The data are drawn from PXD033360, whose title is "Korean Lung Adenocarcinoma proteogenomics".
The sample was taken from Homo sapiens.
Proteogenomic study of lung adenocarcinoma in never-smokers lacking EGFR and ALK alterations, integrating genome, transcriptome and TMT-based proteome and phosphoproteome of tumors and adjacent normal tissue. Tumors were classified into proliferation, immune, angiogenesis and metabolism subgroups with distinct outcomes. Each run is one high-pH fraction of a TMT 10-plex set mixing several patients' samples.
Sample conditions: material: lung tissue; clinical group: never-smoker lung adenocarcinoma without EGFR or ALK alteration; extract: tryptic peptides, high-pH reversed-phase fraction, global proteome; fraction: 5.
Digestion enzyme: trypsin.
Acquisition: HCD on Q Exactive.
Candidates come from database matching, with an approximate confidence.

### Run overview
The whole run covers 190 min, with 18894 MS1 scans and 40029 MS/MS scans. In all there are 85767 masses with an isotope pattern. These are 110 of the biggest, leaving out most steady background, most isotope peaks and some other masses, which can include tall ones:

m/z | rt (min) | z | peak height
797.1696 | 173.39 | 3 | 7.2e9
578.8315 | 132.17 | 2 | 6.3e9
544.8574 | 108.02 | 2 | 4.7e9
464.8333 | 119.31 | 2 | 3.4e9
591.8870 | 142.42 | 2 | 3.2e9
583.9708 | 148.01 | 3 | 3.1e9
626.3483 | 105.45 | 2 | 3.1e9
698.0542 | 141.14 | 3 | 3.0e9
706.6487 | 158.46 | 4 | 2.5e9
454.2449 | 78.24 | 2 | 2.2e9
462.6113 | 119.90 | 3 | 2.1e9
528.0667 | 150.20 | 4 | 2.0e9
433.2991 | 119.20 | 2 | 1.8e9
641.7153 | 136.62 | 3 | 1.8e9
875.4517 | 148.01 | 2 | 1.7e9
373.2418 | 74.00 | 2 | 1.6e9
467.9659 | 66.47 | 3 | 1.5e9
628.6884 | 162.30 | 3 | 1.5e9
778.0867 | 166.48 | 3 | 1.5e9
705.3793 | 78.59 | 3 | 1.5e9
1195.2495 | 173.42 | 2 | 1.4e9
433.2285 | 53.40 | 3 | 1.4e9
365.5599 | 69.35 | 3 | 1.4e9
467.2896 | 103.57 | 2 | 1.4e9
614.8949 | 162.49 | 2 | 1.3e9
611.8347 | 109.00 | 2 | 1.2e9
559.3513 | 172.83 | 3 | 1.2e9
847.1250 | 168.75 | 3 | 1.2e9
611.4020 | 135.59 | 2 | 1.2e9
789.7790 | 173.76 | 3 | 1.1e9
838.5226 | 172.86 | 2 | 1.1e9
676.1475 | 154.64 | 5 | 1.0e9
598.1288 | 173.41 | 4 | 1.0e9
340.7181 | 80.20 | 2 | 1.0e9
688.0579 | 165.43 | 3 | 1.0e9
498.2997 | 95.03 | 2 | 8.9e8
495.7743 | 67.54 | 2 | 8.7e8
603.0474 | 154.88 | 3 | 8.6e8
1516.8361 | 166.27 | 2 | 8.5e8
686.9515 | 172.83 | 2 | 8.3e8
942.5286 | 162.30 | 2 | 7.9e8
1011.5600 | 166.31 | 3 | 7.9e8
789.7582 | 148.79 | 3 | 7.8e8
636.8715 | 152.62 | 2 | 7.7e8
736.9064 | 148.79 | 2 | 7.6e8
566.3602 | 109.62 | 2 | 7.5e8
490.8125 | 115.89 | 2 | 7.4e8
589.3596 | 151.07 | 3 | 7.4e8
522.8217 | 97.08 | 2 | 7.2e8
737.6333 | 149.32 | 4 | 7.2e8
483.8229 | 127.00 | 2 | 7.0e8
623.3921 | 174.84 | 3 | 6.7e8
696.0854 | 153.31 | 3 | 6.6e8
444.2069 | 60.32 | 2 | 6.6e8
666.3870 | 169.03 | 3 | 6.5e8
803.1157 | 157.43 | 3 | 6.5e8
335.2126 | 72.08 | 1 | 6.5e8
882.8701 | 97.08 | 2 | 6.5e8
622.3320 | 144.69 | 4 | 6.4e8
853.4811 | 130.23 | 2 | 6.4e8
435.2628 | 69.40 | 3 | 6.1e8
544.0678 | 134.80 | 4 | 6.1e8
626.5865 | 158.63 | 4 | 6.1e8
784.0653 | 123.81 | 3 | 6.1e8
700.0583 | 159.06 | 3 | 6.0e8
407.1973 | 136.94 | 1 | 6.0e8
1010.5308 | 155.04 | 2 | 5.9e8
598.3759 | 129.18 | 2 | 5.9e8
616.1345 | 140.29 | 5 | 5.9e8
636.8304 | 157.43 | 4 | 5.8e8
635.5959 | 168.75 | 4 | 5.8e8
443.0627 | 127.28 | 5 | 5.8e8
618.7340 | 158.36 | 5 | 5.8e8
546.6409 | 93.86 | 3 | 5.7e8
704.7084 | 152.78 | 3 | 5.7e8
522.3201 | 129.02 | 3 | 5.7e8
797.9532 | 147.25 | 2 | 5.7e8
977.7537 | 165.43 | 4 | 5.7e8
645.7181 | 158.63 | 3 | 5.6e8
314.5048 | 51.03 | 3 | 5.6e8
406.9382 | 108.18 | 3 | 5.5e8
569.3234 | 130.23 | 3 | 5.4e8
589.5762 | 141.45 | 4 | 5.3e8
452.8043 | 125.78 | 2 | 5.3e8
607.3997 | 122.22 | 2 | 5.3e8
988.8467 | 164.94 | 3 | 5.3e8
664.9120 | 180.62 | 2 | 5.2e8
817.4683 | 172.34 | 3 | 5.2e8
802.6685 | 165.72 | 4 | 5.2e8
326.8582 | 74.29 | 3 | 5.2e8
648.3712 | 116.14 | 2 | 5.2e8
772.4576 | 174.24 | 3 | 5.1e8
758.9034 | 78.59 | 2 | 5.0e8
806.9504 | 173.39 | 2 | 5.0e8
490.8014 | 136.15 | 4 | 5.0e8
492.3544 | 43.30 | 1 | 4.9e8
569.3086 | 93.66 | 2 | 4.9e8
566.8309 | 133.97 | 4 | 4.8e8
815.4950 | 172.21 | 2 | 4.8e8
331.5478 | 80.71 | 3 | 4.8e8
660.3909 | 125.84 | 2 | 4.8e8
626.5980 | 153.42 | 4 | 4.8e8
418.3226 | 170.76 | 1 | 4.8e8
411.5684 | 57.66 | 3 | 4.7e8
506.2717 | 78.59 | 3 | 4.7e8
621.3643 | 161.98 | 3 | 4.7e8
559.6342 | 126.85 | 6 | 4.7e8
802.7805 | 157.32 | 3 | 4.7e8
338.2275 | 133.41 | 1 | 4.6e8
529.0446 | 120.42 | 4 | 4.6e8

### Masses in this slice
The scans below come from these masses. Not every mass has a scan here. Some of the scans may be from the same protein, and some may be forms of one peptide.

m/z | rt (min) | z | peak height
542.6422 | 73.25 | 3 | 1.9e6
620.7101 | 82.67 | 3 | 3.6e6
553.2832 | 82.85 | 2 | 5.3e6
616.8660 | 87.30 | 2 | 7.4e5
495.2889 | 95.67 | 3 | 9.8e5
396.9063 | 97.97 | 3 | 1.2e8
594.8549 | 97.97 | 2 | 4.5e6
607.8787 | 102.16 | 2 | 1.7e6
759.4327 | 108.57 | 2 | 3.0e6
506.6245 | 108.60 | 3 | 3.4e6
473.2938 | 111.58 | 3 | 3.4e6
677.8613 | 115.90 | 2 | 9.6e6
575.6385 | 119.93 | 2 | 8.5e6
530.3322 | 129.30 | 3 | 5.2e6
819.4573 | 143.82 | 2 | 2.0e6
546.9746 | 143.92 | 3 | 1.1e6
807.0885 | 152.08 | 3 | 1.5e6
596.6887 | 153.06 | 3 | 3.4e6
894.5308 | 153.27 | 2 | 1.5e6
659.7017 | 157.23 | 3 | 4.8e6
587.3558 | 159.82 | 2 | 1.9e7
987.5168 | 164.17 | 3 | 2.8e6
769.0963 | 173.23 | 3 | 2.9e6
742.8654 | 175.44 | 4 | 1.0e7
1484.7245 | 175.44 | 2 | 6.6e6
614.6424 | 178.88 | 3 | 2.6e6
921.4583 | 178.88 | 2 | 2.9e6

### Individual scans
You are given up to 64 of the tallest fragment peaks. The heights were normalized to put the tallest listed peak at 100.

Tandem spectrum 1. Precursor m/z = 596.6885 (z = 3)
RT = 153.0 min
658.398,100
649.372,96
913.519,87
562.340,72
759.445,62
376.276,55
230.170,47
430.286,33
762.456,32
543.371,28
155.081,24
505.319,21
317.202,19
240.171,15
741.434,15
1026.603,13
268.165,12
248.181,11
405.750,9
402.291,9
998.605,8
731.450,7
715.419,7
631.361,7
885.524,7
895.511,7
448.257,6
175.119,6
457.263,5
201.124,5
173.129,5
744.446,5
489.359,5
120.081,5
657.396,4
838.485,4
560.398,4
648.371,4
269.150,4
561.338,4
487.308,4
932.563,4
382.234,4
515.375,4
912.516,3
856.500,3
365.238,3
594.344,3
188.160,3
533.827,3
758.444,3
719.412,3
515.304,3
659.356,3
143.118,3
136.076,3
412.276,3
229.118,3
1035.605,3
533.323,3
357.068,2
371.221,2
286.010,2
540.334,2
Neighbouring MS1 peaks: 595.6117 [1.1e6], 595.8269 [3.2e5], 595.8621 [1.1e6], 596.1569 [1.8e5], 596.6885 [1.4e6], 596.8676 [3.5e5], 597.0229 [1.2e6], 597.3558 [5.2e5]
Top candidate: [TMT6plex]-SIIDTPGILSGEK[TMT6plex]
Conf.: 0.99
Ions assigned: y1 (376.276), y2 (505.319), y3 (562.340), y4 (649.372), y5 (762.456), y7 (932.563), b1 (317.202), b2 (430.286), b3 (543.371), b4 (658.398), b5 (759.445), b6 (856.500), b7 (913.519), b8 (1026.603), y2-H2O (487.308), y4-H2O (631.361), y5-H2O (744.446), b2-H2O (412.276), b5-H2O (741.434), b6-H2O (838.485), b7-H2O (895.511), a2 (402.291), a3 (515.375), a5 (731.450), a7 (885.524), a8 (998.605), PG internal (155.081), LS-CO internal (173.129), LS internal (201.124), ID internal (229.118), PGI internal (268.165), whole tag (230.170)

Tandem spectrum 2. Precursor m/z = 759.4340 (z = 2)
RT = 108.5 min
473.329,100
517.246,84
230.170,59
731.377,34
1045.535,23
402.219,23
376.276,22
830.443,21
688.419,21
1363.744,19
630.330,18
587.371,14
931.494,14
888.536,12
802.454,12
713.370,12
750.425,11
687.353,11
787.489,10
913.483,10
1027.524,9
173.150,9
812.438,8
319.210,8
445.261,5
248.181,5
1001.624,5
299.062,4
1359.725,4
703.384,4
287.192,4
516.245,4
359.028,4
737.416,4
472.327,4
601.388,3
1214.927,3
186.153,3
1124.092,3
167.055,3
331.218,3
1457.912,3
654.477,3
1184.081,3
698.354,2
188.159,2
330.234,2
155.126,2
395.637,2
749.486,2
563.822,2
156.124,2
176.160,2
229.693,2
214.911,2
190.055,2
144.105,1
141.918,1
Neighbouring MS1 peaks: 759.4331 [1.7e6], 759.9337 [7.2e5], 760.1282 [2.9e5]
Top candidate: [TMT6plex]-GDDLTVTNPK[TMT6plex]
Conf.: 0.99
Ions assigned: y1 (376.276), y2 (473.329), y3 (587.371), y4 (688.419), y5 (787.489), y6 (888.536), y7 (1001.624), b1 (287.192), b2 (402.219), b3 (517.246), b4 (630.330), b5 (731.377), b6 (830.443), b7 (931.494), b8 (1045.535), b5-H2O (713.370), b6-H2O (812.438), b7-H2O (913.483), b8-H2O (1027.524), a5 (703.384), a6 (802.454), prec-H2O(2+) (750.425), whole tag (230.170)

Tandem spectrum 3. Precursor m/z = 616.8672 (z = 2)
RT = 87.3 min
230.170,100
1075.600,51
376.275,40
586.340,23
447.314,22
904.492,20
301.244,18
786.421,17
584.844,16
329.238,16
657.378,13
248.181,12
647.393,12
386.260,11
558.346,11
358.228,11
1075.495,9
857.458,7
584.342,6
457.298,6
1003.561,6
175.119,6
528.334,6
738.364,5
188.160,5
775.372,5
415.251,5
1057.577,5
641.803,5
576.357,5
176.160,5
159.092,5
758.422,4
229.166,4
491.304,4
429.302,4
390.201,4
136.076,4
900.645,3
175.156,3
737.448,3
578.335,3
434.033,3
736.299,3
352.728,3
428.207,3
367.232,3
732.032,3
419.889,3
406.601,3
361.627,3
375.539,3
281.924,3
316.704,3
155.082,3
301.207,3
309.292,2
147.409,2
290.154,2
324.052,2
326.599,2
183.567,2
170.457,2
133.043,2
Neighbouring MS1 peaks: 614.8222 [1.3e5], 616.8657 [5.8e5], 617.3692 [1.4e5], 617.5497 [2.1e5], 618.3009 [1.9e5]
Top candidate: [TMT6plex]-VGAEAEAK[TMT6plex]
Conf.: 0.99
Ions assigned: y1 (376.275), y2 (447.314), y3 (576.357), y4 (647.393), y7 (904.492), b1 (329.238), b2 (386.260), b3 (457.298), b4 (586.340), b5 (657.378), b6 (786.421), b7 (857.458), y3-H2O (558.346), y5-H2O (758.422), a1 (301.244), a3 (429.302), whole tag (230.170)

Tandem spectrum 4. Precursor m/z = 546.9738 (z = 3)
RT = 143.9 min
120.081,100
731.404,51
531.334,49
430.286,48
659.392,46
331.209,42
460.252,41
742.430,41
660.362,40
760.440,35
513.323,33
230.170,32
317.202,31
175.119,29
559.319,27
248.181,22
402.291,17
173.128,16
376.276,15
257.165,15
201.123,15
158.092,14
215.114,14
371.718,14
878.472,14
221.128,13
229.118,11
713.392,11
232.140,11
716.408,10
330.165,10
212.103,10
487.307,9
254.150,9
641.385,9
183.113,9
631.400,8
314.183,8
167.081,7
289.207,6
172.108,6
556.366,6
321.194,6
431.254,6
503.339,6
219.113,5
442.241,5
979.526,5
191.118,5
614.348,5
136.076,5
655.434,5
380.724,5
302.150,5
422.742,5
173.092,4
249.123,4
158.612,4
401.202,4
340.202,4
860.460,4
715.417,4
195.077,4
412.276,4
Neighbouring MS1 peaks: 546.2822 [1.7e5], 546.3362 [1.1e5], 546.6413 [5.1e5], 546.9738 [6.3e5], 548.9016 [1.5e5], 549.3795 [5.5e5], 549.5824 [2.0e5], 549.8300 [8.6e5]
Top candidate: [TMT6plex]-SLTQTFATVEVGR isolated at M+1
Conf.: 0.99
Ions assigned: y1 (175.119), y2 (232.140), y3 (331.209), y4 (460.252), y5 (559.319), y6 (660.362), y7 (731.404), y8 (878.472), y9 (979.526), b1 (317.202), b2 (430.286), b3 (531.334), b4 (659.392), b5 (760.440), y1-NH3 (158.092), y2-NH3 (215.114), y3-NH3 (314.183), y4-H2O (442.241), y7-H2O (713.392), y8-H2O (860.460), b2-H2O (412.276), b3-H2O (513.323), b4-H2O (641.385), b5-H2O (742.430), a1 (289.207), a2 (402.291), a3 (503.339), a4 (631.400), AT internal (173.092), TV-CO internal (173.128), TV-H2O internal (183.113), FA-CO internal (191.118), TV internal (201.123), FA internal (219.113), TF-CO internal (221.128), VE internal (229.118), TF internal (249.123), TVE internal (330.165), ATVE internal (401.202), imm(F) (120.081), whole tag (230.170)

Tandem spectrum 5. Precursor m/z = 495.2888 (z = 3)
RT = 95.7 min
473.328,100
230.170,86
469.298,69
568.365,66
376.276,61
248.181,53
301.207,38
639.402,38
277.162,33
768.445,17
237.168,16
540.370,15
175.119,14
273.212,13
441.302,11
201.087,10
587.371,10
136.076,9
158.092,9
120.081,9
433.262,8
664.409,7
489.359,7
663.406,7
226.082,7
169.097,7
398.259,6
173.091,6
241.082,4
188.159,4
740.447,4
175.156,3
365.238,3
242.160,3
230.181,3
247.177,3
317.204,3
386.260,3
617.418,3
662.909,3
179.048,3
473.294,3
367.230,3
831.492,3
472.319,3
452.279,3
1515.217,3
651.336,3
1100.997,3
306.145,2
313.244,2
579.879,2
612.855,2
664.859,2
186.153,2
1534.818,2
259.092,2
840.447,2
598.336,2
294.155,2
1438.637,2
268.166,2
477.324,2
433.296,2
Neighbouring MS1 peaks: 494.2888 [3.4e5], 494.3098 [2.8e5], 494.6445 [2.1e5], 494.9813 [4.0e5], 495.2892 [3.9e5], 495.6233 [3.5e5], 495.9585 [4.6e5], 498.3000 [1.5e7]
Top candidate: [TMT6plex]-APAVAEENPK[TMT6plex]
Conf.: 0.99
Ions assigned: y1 (376.276), y2 (473.328), y2(2+) (237.168), y3 (587.371), b1 (301.207), b2 (398.259), b3 (469.298), b4 (568.365), b5 (639.402), b6 (768.445), a1 (273.212), a3 (441.302), a4 (540.370), a6 (740.447), PA internal (169.097), AE-CO internal (173.091), AE internal (201.087), EE-H2O internal (241.082), EE internal (259.092), PAV internal (268.166), whole tag (230.170)

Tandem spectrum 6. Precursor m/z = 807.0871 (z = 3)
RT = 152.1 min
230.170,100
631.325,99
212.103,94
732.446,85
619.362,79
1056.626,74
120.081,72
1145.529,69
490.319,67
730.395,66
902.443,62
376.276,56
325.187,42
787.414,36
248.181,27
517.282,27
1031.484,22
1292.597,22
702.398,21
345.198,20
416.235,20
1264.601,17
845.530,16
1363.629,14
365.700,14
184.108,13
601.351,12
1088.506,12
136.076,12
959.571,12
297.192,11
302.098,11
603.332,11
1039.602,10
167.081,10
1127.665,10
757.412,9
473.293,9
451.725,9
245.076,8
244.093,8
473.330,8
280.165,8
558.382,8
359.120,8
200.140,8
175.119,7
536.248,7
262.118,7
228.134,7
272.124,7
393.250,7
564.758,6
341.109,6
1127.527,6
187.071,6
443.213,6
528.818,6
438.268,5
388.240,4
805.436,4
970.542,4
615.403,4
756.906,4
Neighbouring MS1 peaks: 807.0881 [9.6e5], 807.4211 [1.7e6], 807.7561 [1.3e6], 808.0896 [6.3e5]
Top candidate: [TMT6plex]-DATNVGDEGGFAPNILENK[TMT6plex]
Conf.: 0.99
Ions assigned: y1 (376.276), y2 (490.319), y3 (619.362), y4 (732.446), y5 (845.530), y6 (959.571), y7 (1056.626), y7(2+) (528.818), y8 (1127.665), b1 (345.198), b2 (416.235), b3 (517.282), b4 (631.325), b5 (730.395), b6 (787.414), b7 (902.443), b8 (1031.484), b9 (1088.506), b10 (1145.529), b11 (1292.597), b12 (1363.629), y2-NH3 (473.293), y3-H2O (601.351), y7-NH3 (1039.602), b10-H2O (1127.527), a2 (388.240), a4 (603.332), a5 (702.398), a11 (1264.601), PN-CO internal (184.108), EG internal (187.071), NI-CO internal (200.140), PN internal (212.103), NI internal (228.134), EN internal (244.093), DE internal (245.076), GGF internal (262.118), VGD internal (272.124), GDE internal (302.098), PNI internal (325.187), GDEG internal (359.120), PNIL internal (438.268), imm(F) (120.081), whole tag (230.170)

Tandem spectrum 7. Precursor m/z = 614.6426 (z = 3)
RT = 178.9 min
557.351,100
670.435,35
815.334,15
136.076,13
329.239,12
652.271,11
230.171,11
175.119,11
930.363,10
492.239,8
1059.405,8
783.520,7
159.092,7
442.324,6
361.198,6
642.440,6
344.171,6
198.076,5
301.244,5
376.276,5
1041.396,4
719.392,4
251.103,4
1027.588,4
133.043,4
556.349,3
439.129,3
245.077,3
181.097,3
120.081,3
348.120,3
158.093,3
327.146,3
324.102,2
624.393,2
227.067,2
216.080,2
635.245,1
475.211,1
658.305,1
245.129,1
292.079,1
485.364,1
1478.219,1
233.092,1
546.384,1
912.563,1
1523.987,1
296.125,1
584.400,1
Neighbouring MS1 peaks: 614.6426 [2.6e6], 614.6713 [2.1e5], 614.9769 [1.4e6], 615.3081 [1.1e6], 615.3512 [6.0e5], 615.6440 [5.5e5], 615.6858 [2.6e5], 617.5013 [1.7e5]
Top candidate: [TMT6plex]-VLDILEDYC[Carbamidomethyl]MWR
Conf.: 0.99
Ions assigned: y1 (175.119), y2 (361.198), y3 (492.239), y4 (652.271), y5 (815.334), y6 (930.363), y7 (1059.405), b1 (329.239), b2 (442.324), b3 (557.351), b4 (670.435), b5 (783.520), b6 (912.563), b7 (1027.588), y1-NH3 (158.093), y2-NH3 (344.171), y3-NH3 (475.211), y4-NH3 (635.245), y7-H2O (1041.396), a1 (301.244), a4 (642.440), ED-H2O internal (227.067), ED internal (245.077), C[Carbamidomethyl]M internal (292.079), YC[Carbamidomethyl] internal (324.102), DYC[Carbamidomethyl] internal (439.129), imm(C(cam)) (133.043), imm(Y) (136.076), imm(W) (159.092), whole tag (230.171)

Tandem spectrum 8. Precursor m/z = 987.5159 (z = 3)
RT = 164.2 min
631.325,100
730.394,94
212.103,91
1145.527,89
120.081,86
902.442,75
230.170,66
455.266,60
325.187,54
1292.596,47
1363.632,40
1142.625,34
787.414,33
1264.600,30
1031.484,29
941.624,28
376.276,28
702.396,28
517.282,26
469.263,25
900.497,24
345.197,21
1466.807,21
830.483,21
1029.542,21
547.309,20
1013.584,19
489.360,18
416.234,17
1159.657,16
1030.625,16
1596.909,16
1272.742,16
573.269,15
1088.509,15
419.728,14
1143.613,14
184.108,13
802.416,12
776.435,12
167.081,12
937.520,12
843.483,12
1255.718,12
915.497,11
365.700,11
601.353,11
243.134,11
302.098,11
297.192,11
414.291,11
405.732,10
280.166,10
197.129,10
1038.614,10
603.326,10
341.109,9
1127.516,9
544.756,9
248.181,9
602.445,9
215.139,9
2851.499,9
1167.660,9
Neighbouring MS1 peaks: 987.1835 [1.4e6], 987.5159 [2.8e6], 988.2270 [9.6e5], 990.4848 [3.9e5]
Compared with scan 6, this peptide measures about 541.29 Da heavier. Recurring here: scan 6's b5, b6, b7, b8, b9, b10, b11 and b12.
Top candidate: [TMT6plex]-DATNVGDEGGFAPNILENK[TMT6plex]EGLEL
Conf.: 0.99
Ions assigned: b1 (345.197), b2 (416.234), b3 (517.282), b4 (631.325), b5 (730.394), b6 (787.414), b7 (902.442), b8 (1031.484), b9 (1088.509), b10 (1145.527), b11 (1292.596), b12 (1363.632), y2-H2O (243.134), y7-H2O (1013.584), y8-H2O (1142.625), y8-NH3 (1143.613), y9-H2O (1255.718), b10-H2O (1127.516), a4 (603.326), a5 (702.396), a11 (1264.600), PN-CO internal (184.108), PN internal (212.103), GDE internal (302.098), PNI internal (325.187), ENK[TMT6plex] internal (601.353), imm(F) (120.081), whole tag (230.170)

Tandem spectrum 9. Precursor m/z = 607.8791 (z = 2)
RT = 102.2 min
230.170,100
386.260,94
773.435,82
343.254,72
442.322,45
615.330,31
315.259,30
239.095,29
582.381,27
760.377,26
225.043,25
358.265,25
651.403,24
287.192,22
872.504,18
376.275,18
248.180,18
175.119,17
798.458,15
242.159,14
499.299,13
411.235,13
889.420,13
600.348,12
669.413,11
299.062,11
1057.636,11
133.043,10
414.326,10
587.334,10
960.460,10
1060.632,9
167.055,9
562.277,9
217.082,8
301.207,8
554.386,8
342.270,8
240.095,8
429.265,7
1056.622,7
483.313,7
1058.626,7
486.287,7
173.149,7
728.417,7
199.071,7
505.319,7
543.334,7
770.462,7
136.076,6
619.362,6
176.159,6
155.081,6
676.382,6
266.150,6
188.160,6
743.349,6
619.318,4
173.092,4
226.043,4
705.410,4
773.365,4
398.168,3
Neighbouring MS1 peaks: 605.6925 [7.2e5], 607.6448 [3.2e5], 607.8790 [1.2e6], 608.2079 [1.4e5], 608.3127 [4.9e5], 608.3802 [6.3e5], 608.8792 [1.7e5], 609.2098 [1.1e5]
Top candidate: [TMT6plex]-IVPGNEK[TMT6plex]
Conf.: 0.90
Ions assigned: y1 (376.275), y2 (505.319), y3 (619.362), y4 (676.382), y5 (773.435), y6 (872.504), b1 (343.254), b2 (442.322), y1-H2O (358.265), a1 (315.259), a2 (414.326), PGNE internal (398.168), whole tag (230.170)

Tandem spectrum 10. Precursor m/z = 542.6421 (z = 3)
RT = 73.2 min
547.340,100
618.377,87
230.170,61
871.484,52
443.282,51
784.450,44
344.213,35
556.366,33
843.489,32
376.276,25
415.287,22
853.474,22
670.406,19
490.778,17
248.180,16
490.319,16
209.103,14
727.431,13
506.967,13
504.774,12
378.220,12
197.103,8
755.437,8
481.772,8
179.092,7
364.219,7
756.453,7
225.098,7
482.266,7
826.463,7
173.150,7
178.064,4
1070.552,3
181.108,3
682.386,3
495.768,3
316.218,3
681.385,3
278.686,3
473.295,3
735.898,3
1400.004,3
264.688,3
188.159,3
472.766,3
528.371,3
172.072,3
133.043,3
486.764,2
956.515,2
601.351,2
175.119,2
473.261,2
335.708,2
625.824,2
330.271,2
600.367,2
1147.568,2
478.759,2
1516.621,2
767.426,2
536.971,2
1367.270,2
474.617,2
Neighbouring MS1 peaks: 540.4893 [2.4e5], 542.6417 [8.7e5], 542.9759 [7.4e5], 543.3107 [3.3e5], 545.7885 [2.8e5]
Top candidate: [TMT6plex]-NVINGGSHAGNK[TMT6plex]
Conf.: 0.99
Ions assigned: y1 (376.276), y2 (490.319), y3 (547.340), y4 (618.377), y5 (755.437), y5(2+) (378.220), y8 (956.515), y8(2+) (478.759), y9 (1070.552), b1 (344.213), b2 (443.282), b3 (556.366), b4 (670.406), b5 (727.431), b6 (784.450), b7 (871.484), b8(2+) (504.774), b11(2+) (625.824), y2-NH3 (473.295), y4-H2O (600.367), y4-NH3 (601.351), b6-NH3 (767.426), b7-H2O (853.474), b8-H2O(2+) (495.768), a1 (316.218), a2 (415.287), a3 (528.371), a6 (756.453), a7 (843.489), prec-NH3(3+) (536.971), NG internal (172.072), HA-CO internal (181.108), SH-CO internal (197.103), HA internal (209.103), SH internal (225.098), whole tag (230.170)

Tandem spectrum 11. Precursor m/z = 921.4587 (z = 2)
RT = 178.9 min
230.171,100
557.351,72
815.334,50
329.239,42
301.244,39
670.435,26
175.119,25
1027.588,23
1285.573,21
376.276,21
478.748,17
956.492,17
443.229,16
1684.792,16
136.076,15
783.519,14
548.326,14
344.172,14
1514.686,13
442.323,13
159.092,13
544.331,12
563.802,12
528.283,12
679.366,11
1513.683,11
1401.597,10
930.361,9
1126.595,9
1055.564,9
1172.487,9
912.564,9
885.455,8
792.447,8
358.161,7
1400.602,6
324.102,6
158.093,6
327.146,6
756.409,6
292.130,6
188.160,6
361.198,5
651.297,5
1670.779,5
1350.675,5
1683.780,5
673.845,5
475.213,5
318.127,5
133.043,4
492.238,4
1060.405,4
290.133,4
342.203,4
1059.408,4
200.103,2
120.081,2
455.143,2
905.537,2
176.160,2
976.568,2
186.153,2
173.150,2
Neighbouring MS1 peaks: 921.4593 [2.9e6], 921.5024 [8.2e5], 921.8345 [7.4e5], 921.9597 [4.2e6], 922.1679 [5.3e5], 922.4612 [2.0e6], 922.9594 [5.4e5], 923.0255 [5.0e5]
Same neutral mass as scan 7, in a different charge state and at about the same time. The peaks in common include scan 7's b6, b7, y1, y2, y3, y5, y6 and y7.
Top candidate: [TMT6plex]-VLDILEDYC[Carbamidomethyl]MWR
Conf.: 0.99
Ions assigned: y1 (175.119), y2 (361.198), y3 (492.238), y5 (815.334), y6 (930.361), y7 (1059.408), y8 (1172.487), y9 (1285.573), y10 (1400.602), y11 (1513.683), b1 (329.239), b2 (442.323), b3 (557.351), b4 (670.435), b5 (783.519), b6 (912.564), b7 (1027.588), b9 (1350.675), y1-NH3 (158.093), y2-NH3 (344.172), y3-NH3 (475.213), a1 (301.244), MW-CO internal (290.133), MW internal (318.127), YC[Carbamidomethyl] internal (324.102), LDI internal (342.203), LED internal (358.161), YC[Carbamidomethyl]M internal (455.143), imm(C(cam)) (133.043), imm(Y) (136.076), imm(W) (159.092), whole tag (230.171), y7 13C (1060.405), y10 13C (1401.597), y11 13C (1514.686)

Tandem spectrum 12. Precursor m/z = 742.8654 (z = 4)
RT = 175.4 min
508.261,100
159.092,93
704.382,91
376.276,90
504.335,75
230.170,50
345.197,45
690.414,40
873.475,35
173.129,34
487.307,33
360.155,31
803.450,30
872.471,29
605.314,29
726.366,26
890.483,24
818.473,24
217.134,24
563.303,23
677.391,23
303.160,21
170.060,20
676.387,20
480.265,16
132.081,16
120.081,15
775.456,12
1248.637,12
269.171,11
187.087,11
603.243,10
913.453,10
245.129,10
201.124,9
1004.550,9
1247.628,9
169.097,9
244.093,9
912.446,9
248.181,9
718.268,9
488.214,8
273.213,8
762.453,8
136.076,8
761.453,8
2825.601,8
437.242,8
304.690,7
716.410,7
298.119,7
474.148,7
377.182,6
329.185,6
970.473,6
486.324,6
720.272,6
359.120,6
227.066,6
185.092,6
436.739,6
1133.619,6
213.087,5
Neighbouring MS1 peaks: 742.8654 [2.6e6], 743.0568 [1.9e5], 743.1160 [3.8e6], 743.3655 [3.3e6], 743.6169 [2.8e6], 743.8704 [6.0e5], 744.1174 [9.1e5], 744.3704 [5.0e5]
Top candidate: [TMT6plex]-DYPVVSIEDPFDQDDWGAWQK[TMT6plex]
Conf.: 0.99
Ions assigned: y1 (376.276), y2 (504.335), y3 (690.414), y4 (761.453), y5 (818.473), y6 (1004.550), b1 (345.197), b2 (508.261), b3 (605.314), b4 (704.382), b5 (803.450), b6 (890.483), b9 (1247.628), y2-H2O (486.324), y2-NH3 (487.307), b6-H2O (872.471), a2 (480.265), a4 (676.387), a5 (775.456), SI-CO internal (173.129), DP-CO internal (185.092), SI internal (201.124), DP internal (213.087), PF-CO internal (217.134), DQ internal (244.093), PF internal (245.129), DQD internal (359.120), DPF internal (360.155), DQDD internal (474.148), PFDQ internal (488.214), PFDQD internal (603.243), PFDQDD internal (718.268), imm(F) (120.081), imm(Y) (136.076), imm(W) (159.092), whole tag (230.170), b9 13C (1248.637)

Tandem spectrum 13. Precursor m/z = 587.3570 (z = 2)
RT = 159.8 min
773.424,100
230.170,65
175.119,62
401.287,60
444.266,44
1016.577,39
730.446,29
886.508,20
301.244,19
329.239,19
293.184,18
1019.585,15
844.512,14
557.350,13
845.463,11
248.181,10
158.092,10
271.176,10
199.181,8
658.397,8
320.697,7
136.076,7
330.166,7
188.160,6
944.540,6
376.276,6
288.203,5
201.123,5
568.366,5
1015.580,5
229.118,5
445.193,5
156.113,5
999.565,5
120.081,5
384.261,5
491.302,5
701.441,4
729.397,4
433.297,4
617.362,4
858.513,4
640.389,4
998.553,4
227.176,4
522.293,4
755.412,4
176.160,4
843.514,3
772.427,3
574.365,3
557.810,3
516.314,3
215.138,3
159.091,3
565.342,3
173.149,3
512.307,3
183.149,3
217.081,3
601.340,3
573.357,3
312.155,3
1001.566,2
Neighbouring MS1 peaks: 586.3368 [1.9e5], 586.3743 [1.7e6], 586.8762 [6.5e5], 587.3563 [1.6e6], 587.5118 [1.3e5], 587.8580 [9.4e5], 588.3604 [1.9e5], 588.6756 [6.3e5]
Top candidate: [TMT6plex]-VDITDLIR
Conf.: 0.99
Ions assigned: y1 (175.119), y2 (288.203), y3 (401.287), y4 (516.314), y5 (617.362), y6 (730.446), b1 (329.239), b2 (444.266), b3 (557.350), b4 (658.397), b5 (773.424), b6 (886.508), y1-NH3 (158.092), y2-NH3 (271.176), y3-NH3 (384.261), b4-H2O (640.389), b5-H2O (755.412), a1 (301.244), a6 (858.513), LI-CO internal (199.181), DI-CO internal (201.123), IT internal (215.138), TD internal (217.081), LI internal (227.176), DI internal (229.118), DIT-H2O internal (312.155), DIT internal (330.166), DITD internal (445.193), whole tag (230.170)

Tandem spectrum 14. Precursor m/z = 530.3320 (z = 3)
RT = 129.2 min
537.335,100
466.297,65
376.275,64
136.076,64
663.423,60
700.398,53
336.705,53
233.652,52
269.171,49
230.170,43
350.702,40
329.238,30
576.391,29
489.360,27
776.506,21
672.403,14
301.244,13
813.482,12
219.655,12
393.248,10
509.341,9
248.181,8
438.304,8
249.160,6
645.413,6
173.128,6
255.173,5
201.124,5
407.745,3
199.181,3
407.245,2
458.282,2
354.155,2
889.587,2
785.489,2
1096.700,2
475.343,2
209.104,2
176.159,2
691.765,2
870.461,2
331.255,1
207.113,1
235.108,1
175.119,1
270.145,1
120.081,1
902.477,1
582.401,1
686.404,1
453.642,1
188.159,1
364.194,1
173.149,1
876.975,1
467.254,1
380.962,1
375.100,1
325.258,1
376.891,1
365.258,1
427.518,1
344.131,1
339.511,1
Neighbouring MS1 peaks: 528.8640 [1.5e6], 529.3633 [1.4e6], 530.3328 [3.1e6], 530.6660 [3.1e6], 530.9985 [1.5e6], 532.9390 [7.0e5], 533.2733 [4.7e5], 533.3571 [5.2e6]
Top candidate: [TMT6plex]-VHAYIISSLK[TMT6plex]
Conf.: 0.99
Ions assigned: y1 (376.275), y2 (489.360), y3 (576.391), y4 (663.423), y5 (776.506), y6 (889.587), b1 (329.238), b2 (466.297), b2(2+) (233.652), b3 (537.335), b3(2+) (269.171), b4 (700.398), b4(2+) (350.702), b5 (813.482), b5(2+) (407.245), y4-H2O (645.413), a1 (301.244), a2 (438.304), a3 (509.341), a4 (672.403), a5 (785.489), IS-CO internal (173.128), IS internal (201.124), AY-CO internal (207.113), HA internal (209.104), AY internal (235.108), imm(Y) (136.076), whole tag (230.170)

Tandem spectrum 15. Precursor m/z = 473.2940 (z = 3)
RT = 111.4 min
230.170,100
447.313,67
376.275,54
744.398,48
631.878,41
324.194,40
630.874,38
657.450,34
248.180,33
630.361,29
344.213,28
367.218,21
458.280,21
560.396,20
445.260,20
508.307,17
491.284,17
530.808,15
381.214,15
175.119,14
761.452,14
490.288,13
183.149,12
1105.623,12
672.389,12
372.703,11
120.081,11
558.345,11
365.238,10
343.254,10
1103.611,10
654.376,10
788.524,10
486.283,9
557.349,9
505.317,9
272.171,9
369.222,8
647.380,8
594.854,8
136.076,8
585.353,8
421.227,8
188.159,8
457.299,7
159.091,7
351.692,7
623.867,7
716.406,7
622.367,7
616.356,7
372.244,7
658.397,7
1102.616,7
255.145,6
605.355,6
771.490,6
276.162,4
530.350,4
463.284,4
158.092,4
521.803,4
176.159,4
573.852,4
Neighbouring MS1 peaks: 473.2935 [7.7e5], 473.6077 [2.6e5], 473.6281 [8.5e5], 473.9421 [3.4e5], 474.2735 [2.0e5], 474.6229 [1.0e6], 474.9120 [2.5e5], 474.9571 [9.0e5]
Top candidate: [TMT6plex]-NFRNPLAK[TMT6plex]
Conf.: 0.99
Ions assigned: y1 (376.275), y2 (447.313), y3 (560.396), y4 (657.450), y5 (771.490), b1 (344.213), b2 (491.284), b3 (647.380), b3(2+) (324.194), b4(2+) (381.214), b6(2+) (486.283), b7(2+) (521.803), b3-NH3 (630.361), b4-NH3 (744.398), b4-NH3(2+) (372.703), b5-NH3(2+) (421.227), a2 (463.284), imm(F) (120.081), whole tag (230.170)

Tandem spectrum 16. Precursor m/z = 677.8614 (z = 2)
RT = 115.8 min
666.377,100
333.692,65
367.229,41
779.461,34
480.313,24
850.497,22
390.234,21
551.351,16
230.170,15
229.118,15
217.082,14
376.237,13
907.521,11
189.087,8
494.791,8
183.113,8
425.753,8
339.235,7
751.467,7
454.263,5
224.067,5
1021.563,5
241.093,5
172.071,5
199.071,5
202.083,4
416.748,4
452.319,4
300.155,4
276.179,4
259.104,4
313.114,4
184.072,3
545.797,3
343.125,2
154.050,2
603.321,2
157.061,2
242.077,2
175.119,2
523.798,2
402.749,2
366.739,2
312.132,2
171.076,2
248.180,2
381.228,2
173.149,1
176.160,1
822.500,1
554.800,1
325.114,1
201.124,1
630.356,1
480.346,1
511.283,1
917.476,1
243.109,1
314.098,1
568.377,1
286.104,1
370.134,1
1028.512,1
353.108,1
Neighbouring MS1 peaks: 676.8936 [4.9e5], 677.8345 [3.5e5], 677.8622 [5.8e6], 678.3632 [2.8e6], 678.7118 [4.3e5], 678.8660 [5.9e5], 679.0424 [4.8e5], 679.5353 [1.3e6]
Top candidate: [TMT6plex]-HIADLAGNSEV
Conf.: 0.99
Ions assigned: b1 (367.229), b2 (480.313), b3 (551.351), b4 (666.377), b5 (779.461), b5(2+) (390.234), b6 (850.497), b6(2+) (425.753), b7 (907.521), b7(2+) (454.263), b8 (1021.563), b8(2+) (511.283), b9(2+) (554.800), y2-H2O (229.118), b5-H2O(2+) (381.228), b6-H2O(2+) (416.748), b9-H2O(2+) (545.797), a1 (339.235), a2 (452.319), a5 (751.467), a6 (822.500), GN internal (172.071), NS-H2O internal (184.072), SE-CO internal (189.087), SE-H2O internal (199.071), NS internal (202.083), SE internal (217.082), GNS-H2O internal (241.093), AGN internal (243.109), GNS internal (259.104), IAD internal (300.155), whole tag (230.170)

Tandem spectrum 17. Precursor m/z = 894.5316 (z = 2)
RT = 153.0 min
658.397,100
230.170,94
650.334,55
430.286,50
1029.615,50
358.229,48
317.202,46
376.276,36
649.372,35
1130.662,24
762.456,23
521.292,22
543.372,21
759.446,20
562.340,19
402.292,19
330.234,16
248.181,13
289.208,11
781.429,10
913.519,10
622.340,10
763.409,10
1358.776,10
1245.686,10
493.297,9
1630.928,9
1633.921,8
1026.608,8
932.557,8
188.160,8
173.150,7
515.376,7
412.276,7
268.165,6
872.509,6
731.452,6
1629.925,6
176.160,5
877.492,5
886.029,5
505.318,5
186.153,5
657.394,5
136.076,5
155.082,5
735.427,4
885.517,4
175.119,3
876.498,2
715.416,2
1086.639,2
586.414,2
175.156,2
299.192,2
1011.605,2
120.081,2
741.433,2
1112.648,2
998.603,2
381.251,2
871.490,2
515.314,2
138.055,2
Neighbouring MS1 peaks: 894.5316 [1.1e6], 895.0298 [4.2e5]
Same neutral mass as scan 1, in a different charge state and at about the same time. Shared peaks include scan 1's b7, b8, y1, y2, y3, y4, y5 and y7.
Top candidate: [TMT6plex]-SIIDTPGILSGEK[TMT6plex]
Conf.: 0.99
Ions assigned: y1 (376.276), y2 (505.318), y3 (562.340), y4 (649.372), y5 (762.456), y7 (932.557), y8 (1029.615), y8(2+) (515.314), y9 (1130.662), y10 (1245.686), y11 (1358.776), b1 (317.202), b2 (430.286), b3 (543.372), b4 (658.397), b5 (759.446), b7 (913.519), b8 (1026.608), y8-H2O (1011.605), y9-H2O (1112.648), b2-H2O (412.276), b5-H2O (741.433), a1 (289.208), a2 (402.292), a3 (515.376), a5 (731.452), a8 (998.603), prec-H2O(2+) (885.517), PG internal (155.082), PGI internal (268.165), PGIL internal (381.251), whole tag (230.170)

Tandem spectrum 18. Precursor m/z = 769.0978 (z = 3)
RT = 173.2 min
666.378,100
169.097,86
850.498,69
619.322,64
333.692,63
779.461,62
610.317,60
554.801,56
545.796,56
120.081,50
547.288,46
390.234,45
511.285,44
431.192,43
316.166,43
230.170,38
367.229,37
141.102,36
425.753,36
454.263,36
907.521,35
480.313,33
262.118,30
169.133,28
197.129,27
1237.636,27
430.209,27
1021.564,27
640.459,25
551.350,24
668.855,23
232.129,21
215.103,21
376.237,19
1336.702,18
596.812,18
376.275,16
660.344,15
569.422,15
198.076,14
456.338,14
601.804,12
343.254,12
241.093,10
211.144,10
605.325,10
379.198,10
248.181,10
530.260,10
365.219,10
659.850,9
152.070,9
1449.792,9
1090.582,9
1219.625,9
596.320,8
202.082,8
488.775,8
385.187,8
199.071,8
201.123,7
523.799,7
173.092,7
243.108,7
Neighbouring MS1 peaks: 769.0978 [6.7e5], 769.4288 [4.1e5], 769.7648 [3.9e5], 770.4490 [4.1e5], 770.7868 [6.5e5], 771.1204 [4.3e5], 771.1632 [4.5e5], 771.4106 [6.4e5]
Relative to scan 16, the neutral mass is about 950.56 Da heavier. The peaks in common include scan 16's b5(2+), b6, b6(2+), b7, b7(2+), b8, b8(2+) and b9(2+).
Top candidate: [TMT6plex]-HIADLAGNSEVILPVPAFNV
Conf.: 0.99
Ions assigned: y2 (232.129), y3 (379.198), y5 (547.288), b1 (367.229), b2 (480.313), b3 (551.350), b4 (666.378), b4(2+) (333.692), b5 (779.461), b5(2+) (390.234), b6 (850.498), b6(2+) (425.753), b7 (907.521), b7(2+) (454.263), b8 (1021.564), b8(2+) (511.285), b9(2+) (554.801), b10 (1237.636), b10(2+) (619.322), b11 (1336.702), b11(2+) (668.855), b12 (1449.792), y2-NH3 (215.103), y5-NH3 (530.260), b9-H2O (1090.582), b9-H2O(2+) (545.796), b10-H2O (1219.625), b10-H2O(2+) (610.317), b11-H2O(2+) (659.850), b11-NH3(2+) (660.344), PA-CO internal (141.102), PA internal (169.097), PV-CO internal (169.133), PV internal (197.129), NS internal (202.082), LP internal (211.144), AGN internal (243.108), FN internal (262.118), PAF internal (316.166), PVPA internal (365.219), PAFN internal (430.209), imm(F) (120.081), whole tag (230.170)

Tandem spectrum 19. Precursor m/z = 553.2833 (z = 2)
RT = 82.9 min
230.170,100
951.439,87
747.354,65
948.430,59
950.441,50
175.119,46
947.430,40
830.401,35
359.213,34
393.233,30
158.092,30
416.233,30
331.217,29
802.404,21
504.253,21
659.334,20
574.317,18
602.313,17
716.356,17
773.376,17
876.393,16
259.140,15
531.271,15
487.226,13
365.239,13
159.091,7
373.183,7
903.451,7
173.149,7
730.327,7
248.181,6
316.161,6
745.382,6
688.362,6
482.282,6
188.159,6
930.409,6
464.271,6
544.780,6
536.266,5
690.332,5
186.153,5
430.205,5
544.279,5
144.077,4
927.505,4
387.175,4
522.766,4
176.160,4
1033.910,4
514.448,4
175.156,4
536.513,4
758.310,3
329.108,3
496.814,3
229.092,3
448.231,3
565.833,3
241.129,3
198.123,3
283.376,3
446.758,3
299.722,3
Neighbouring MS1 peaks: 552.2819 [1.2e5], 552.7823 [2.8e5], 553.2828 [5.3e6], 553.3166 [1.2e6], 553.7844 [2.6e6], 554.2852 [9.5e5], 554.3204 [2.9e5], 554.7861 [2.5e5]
Top candidate: [TMT6plex]-EGWGGGGTR
Conf.: 0.99
Ions assigned: y1 (175.119), y6 (504.253), y7 (690.332), y8 (747.354), b1 (359.213), b2 (416.233), b3 (602.313), b4 (659.334), b5 (716.356), b6 (773.376), b7 (830.401), y1-NH3 (158.092), y2-NH3 (259.140), y3-NH3 (316.161), y4-NH3 (373.183), y5-NH3 (430.205), y6-NH3 (487.226), y8-NH3 (730.327), a1 (331.217), a3 (574.317), a5 (688.362), a6 (745.382), a7 (802.404), prec-H2O(2+) (544.279), GGGG internal (229.092), imm(W) (159.091), whole tag (230.170), prec-H2O(2+) 13C (544.780)

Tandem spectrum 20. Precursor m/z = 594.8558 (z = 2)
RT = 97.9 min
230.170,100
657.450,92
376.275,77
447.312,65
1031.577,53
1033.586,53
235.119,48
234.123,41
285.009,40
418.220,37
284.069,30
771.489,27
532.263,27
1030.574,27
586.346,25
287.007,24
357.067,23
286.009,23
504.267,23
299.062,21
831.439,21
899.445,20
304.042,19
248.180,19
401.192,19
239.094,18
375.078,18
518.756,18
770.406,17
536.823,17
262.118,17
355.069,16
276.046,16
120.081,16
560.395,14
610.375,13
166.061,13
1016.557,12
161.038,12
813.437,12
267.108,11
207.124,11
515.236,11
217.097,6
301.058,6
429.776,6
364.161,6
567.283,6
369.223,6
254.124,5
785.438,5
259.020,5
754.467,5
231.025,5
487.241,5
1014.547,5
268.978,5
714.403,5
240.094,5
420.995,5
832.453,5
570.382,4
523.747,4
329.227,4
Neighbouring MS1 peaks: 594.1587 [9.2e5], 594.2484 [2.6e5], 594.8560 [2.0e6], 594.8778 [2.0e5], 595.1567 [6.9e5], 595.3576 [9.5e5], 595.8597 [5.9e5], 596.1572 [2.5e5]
Compared with scan 15, the neutral mass is about 229.16 Da lighter. The peaks in common include scan 15's y1, y2, y3, y4 and y5. Moved by the same mass: that scan's b2 to 262.118, b3 to 418.220.
Top candidate: NFRNPLAK[TMT6plex]
Conf.: 0.99
Ions assigned: y1 (376.275), y2 (447.312), y3 (560.395), y4 (657.450), y4(2+) (329.227), y5 (771.489), b2 (262.118), b3 (418.220), b4 (532.263), b7 (813.437), y5-NH3 (754.467), b3-NH3 (401.192), b4-NH3 (515.236), a2 (234.123), a4 (504.267), a7 (785.438), prec-NH3(2+) (586.346), imm(F) (120.081), whole tag (230.170)

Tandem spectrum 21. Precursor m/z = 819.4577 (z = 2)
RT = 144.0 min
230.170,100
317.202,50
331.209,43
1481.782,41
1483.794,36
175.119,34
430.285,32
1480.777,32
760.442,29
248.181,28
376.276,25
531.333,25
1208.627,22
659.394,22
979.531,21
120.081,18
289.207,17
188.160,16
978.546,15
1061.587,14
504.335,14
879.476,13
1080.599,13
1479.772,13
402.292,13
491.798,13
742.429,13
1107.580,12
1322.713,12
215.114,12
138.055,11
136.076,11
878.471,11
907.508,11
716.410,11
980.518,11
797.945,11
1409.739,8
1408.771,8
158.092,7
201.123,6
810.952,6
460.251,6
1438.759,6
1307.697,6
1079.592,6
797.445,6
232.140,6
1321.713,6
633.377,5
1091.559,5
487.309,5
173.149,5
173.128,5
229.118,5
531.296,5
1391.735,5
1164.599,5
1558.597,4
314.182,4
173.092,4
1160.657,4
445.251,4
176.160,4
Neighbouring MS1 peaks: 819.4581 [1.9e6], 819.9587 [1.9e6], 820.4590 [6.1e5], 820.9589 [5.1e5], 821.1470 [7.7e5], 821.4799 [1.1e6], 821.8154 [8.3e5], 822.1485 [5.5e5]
Top candidate: [TMT6plex]-SLTQTFATVEVGR
Conf.: 0.99
Ions assigned: y1 (175.119), y2 (232.140), y3 (331.209), y4 (460.251), y8 (878.471), y10 (1107.580), y11 (1208.627), y12 (1321.713), b1 (317.202), b2 (430.285), b3 (531.333), b4 (659.394), b5 (760.442), b6 (907.508), b7 (978.546), b8 (1079.592), b10 (1307.697), y1-NH3 (158.092), y2-NH3 (215.114), y3-NH3 (314.182), b5-H2O (742.429), b8-H2O (1061.587), b9-H2O (1160.657), a1 (289.207), a2 (402.292), AT internal (173.092), TV-CO internal (173.128), TV internal (201.123), VE internal (229.118), imm(F) (120.081), whole tag (230.170)

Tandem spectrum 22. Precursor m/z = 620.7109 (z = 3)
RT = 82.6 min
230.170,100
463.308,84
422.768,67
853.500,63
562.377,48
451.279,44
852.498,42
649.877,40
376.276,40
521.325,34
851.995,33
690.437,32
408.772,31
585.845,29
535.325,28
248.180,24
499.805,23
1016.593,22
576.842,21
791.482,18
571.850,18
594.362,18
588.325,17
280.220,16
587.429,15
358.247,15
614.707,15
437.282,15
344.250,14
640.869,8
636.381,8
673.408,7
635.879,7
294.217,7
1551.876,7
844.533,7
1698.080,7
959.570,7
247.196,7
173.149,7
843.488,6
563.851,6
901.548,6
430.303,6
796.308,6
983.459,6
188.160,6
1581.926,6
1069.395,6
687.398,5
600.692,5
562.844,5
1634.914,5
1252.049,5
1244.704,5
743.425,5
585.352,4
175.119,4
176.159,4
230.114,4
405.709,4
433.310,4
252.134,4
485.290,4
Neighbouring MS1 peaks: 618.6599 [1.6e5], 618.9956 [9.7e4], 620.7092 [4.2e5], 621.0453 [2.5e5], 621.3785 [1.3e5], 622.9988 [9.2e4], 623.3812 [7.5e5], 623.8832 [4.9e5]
Top candidate: [TMT6plex]-K[TMT6plex]QEGPATQVSK[TMT6plex]
Conf.: 0.99
Ions assigned: y1 (376.276), y2 (463.308), y3 (562.377), y4 (690.437), y5 (791.482), y7 (959.570), y8 (1016.593), b1 (587.429), b1(2+) (294.217), b2(2+) (358.247), b3 (844.533), b3(2+) (422.768), b4 (901.548), b4(2+) (451.279), b5(2+) (499.805), b6(2+) (535.325), b7(2+) (585.845), b8(2+) (649.877), y4-NH3 (673.408), b7-H2O(2+) (576.842), b8-H2O(2+) (640.869), prec-H2O(3+) (614.707), TQ internal (230.114), whole tag (230.170)

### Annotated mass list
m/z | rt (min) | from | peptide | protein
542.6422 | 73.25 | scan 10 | [TMT6plex]-NVINGGSHAGNK[TMT6plex] | ENO1 (or a close relative)
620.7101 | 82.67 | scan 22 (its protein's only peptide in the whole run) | [TMT6plex]-K[TMT6plex]QEGPATQVSK[TMT6plex] | TCOF1 (rests on one peptide)
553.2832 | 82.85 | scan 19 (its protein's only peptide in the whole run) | [TMT6plex]-EGWGGGGTR | MYO1F (rests on one peptide)
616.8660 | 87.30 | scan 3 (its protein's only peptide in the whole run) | [TMT6plex]-VGAEAEAK[TMT6plex] | PRX (rests on one peptide)
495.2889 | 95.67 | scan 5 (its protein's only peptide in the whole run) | [TMT6plex]-APAVAEENPK[TMT6plex] | IGFBP6 (rests on one peptide)
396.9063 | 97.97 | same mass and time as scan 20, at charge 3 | NFRNPLAK[TMT6plex] | ENO1
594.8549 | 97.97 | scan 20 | NFRNPLAK[TMT6plex] | ENO1
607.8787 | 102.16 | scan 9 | [TMT6plex]-IVPGNEK[TMT6plex] | DNTTIP2
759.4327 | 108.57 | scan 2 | [TMT6plex]-GDDLTVTNPK[TMT6plex] | ENO1 (or a close relative)
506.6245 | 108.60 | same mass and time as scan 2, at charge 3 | [TMT6plex]-GDDLTVTNPK[TMT6plex] | ENO1 (or a close relative)
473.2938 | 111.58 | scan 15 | [TMT6plex]-NFRNPLAK[TMT6plex] | ENO1
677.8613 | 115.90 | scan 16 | [TMT6plex]-HIADLAGNSEV | ENO1
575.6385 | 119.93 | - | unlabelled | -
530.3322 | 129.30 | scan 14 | [TMT6plex]-VHAYIISSLK[TMT6plex] | EHD1 (or a close relative)
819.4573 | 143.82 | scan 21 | [TMT6plex]-SLTQTFATVEVGR | DNTTIP2
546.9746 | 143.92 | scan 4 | [TMT6plex]-SLTQTFATVEVGR isolated at M+1 | DNTTIP2
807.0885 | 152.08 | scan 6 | [TMT6plex]-DATNVGDEGGFAPNILENK[TMT6plex] | ENO1
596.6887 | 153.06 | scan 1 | [TMT6plex]-SIIDTPGILSGEK[TMT6plex] | EHD1
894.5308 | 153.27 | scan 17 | [TMT6plex]-SIIDTPGILSGEK[TMT6plex] | EHD1
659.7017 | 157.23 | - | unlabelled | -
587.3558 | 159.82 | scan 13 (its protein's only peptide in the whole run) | [TMT6plex]-VDITDLIR | TBC1D8B (rests on one peptide)
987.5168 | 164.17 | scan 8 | [TMT6plex]-DATNVGDEGGFAPNILENK[TMT6plex]EGLEL | ENO1
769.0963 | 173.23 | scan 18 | [TMT6plex]-HIADLAGNSEVILPVPAFNV | ENO1
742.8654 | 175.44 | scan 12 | [TMT6plex]-DYPVVSIEDPFDQDDWGAWQK[TMT6plex] | ENO1
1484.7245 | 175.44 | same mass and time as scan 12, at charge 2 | [TMT6plex]-DYPVVSIEDPFDQDDWGAWQK[TMT6plex] | ENO1
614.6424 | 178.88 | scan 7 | [TMT6plex]-VLDILEDYC[Carbamidomethyl]MWR | SMARCA5
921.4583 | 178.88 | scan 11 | [TMT6plex]-VLDILEDYC[Carbamidomethyl]MWR | SMARCA5

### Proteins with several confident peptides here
- Scans 1, 14 and 17: 2 peptides of EH domain-containing protein 1 (EHD1, Q9H4M9). These scans cover residues 150-162 and 306-315 of its 534 residues. 1 of the peptides could also come from a close relative.
- Scans 2, 6, 8, 10, 12, 15, 16, 18 and 20: 8 peptides of Alpha-enolase (ENO1, P06733). These scans cover residues 133-162, 203-226, 286-306, 317-326 and 427-434 of its 434 residues. 2 of the peptides could also come from a close relative.
- Scans 4, 9 and 21: 2 peptides of Deoxynucleotidyltransferase terminal-interacting protein 2 (DNTTIP2, Q5QJE6). These scans cover residues 221-227 and 362-374 of its 756 residues.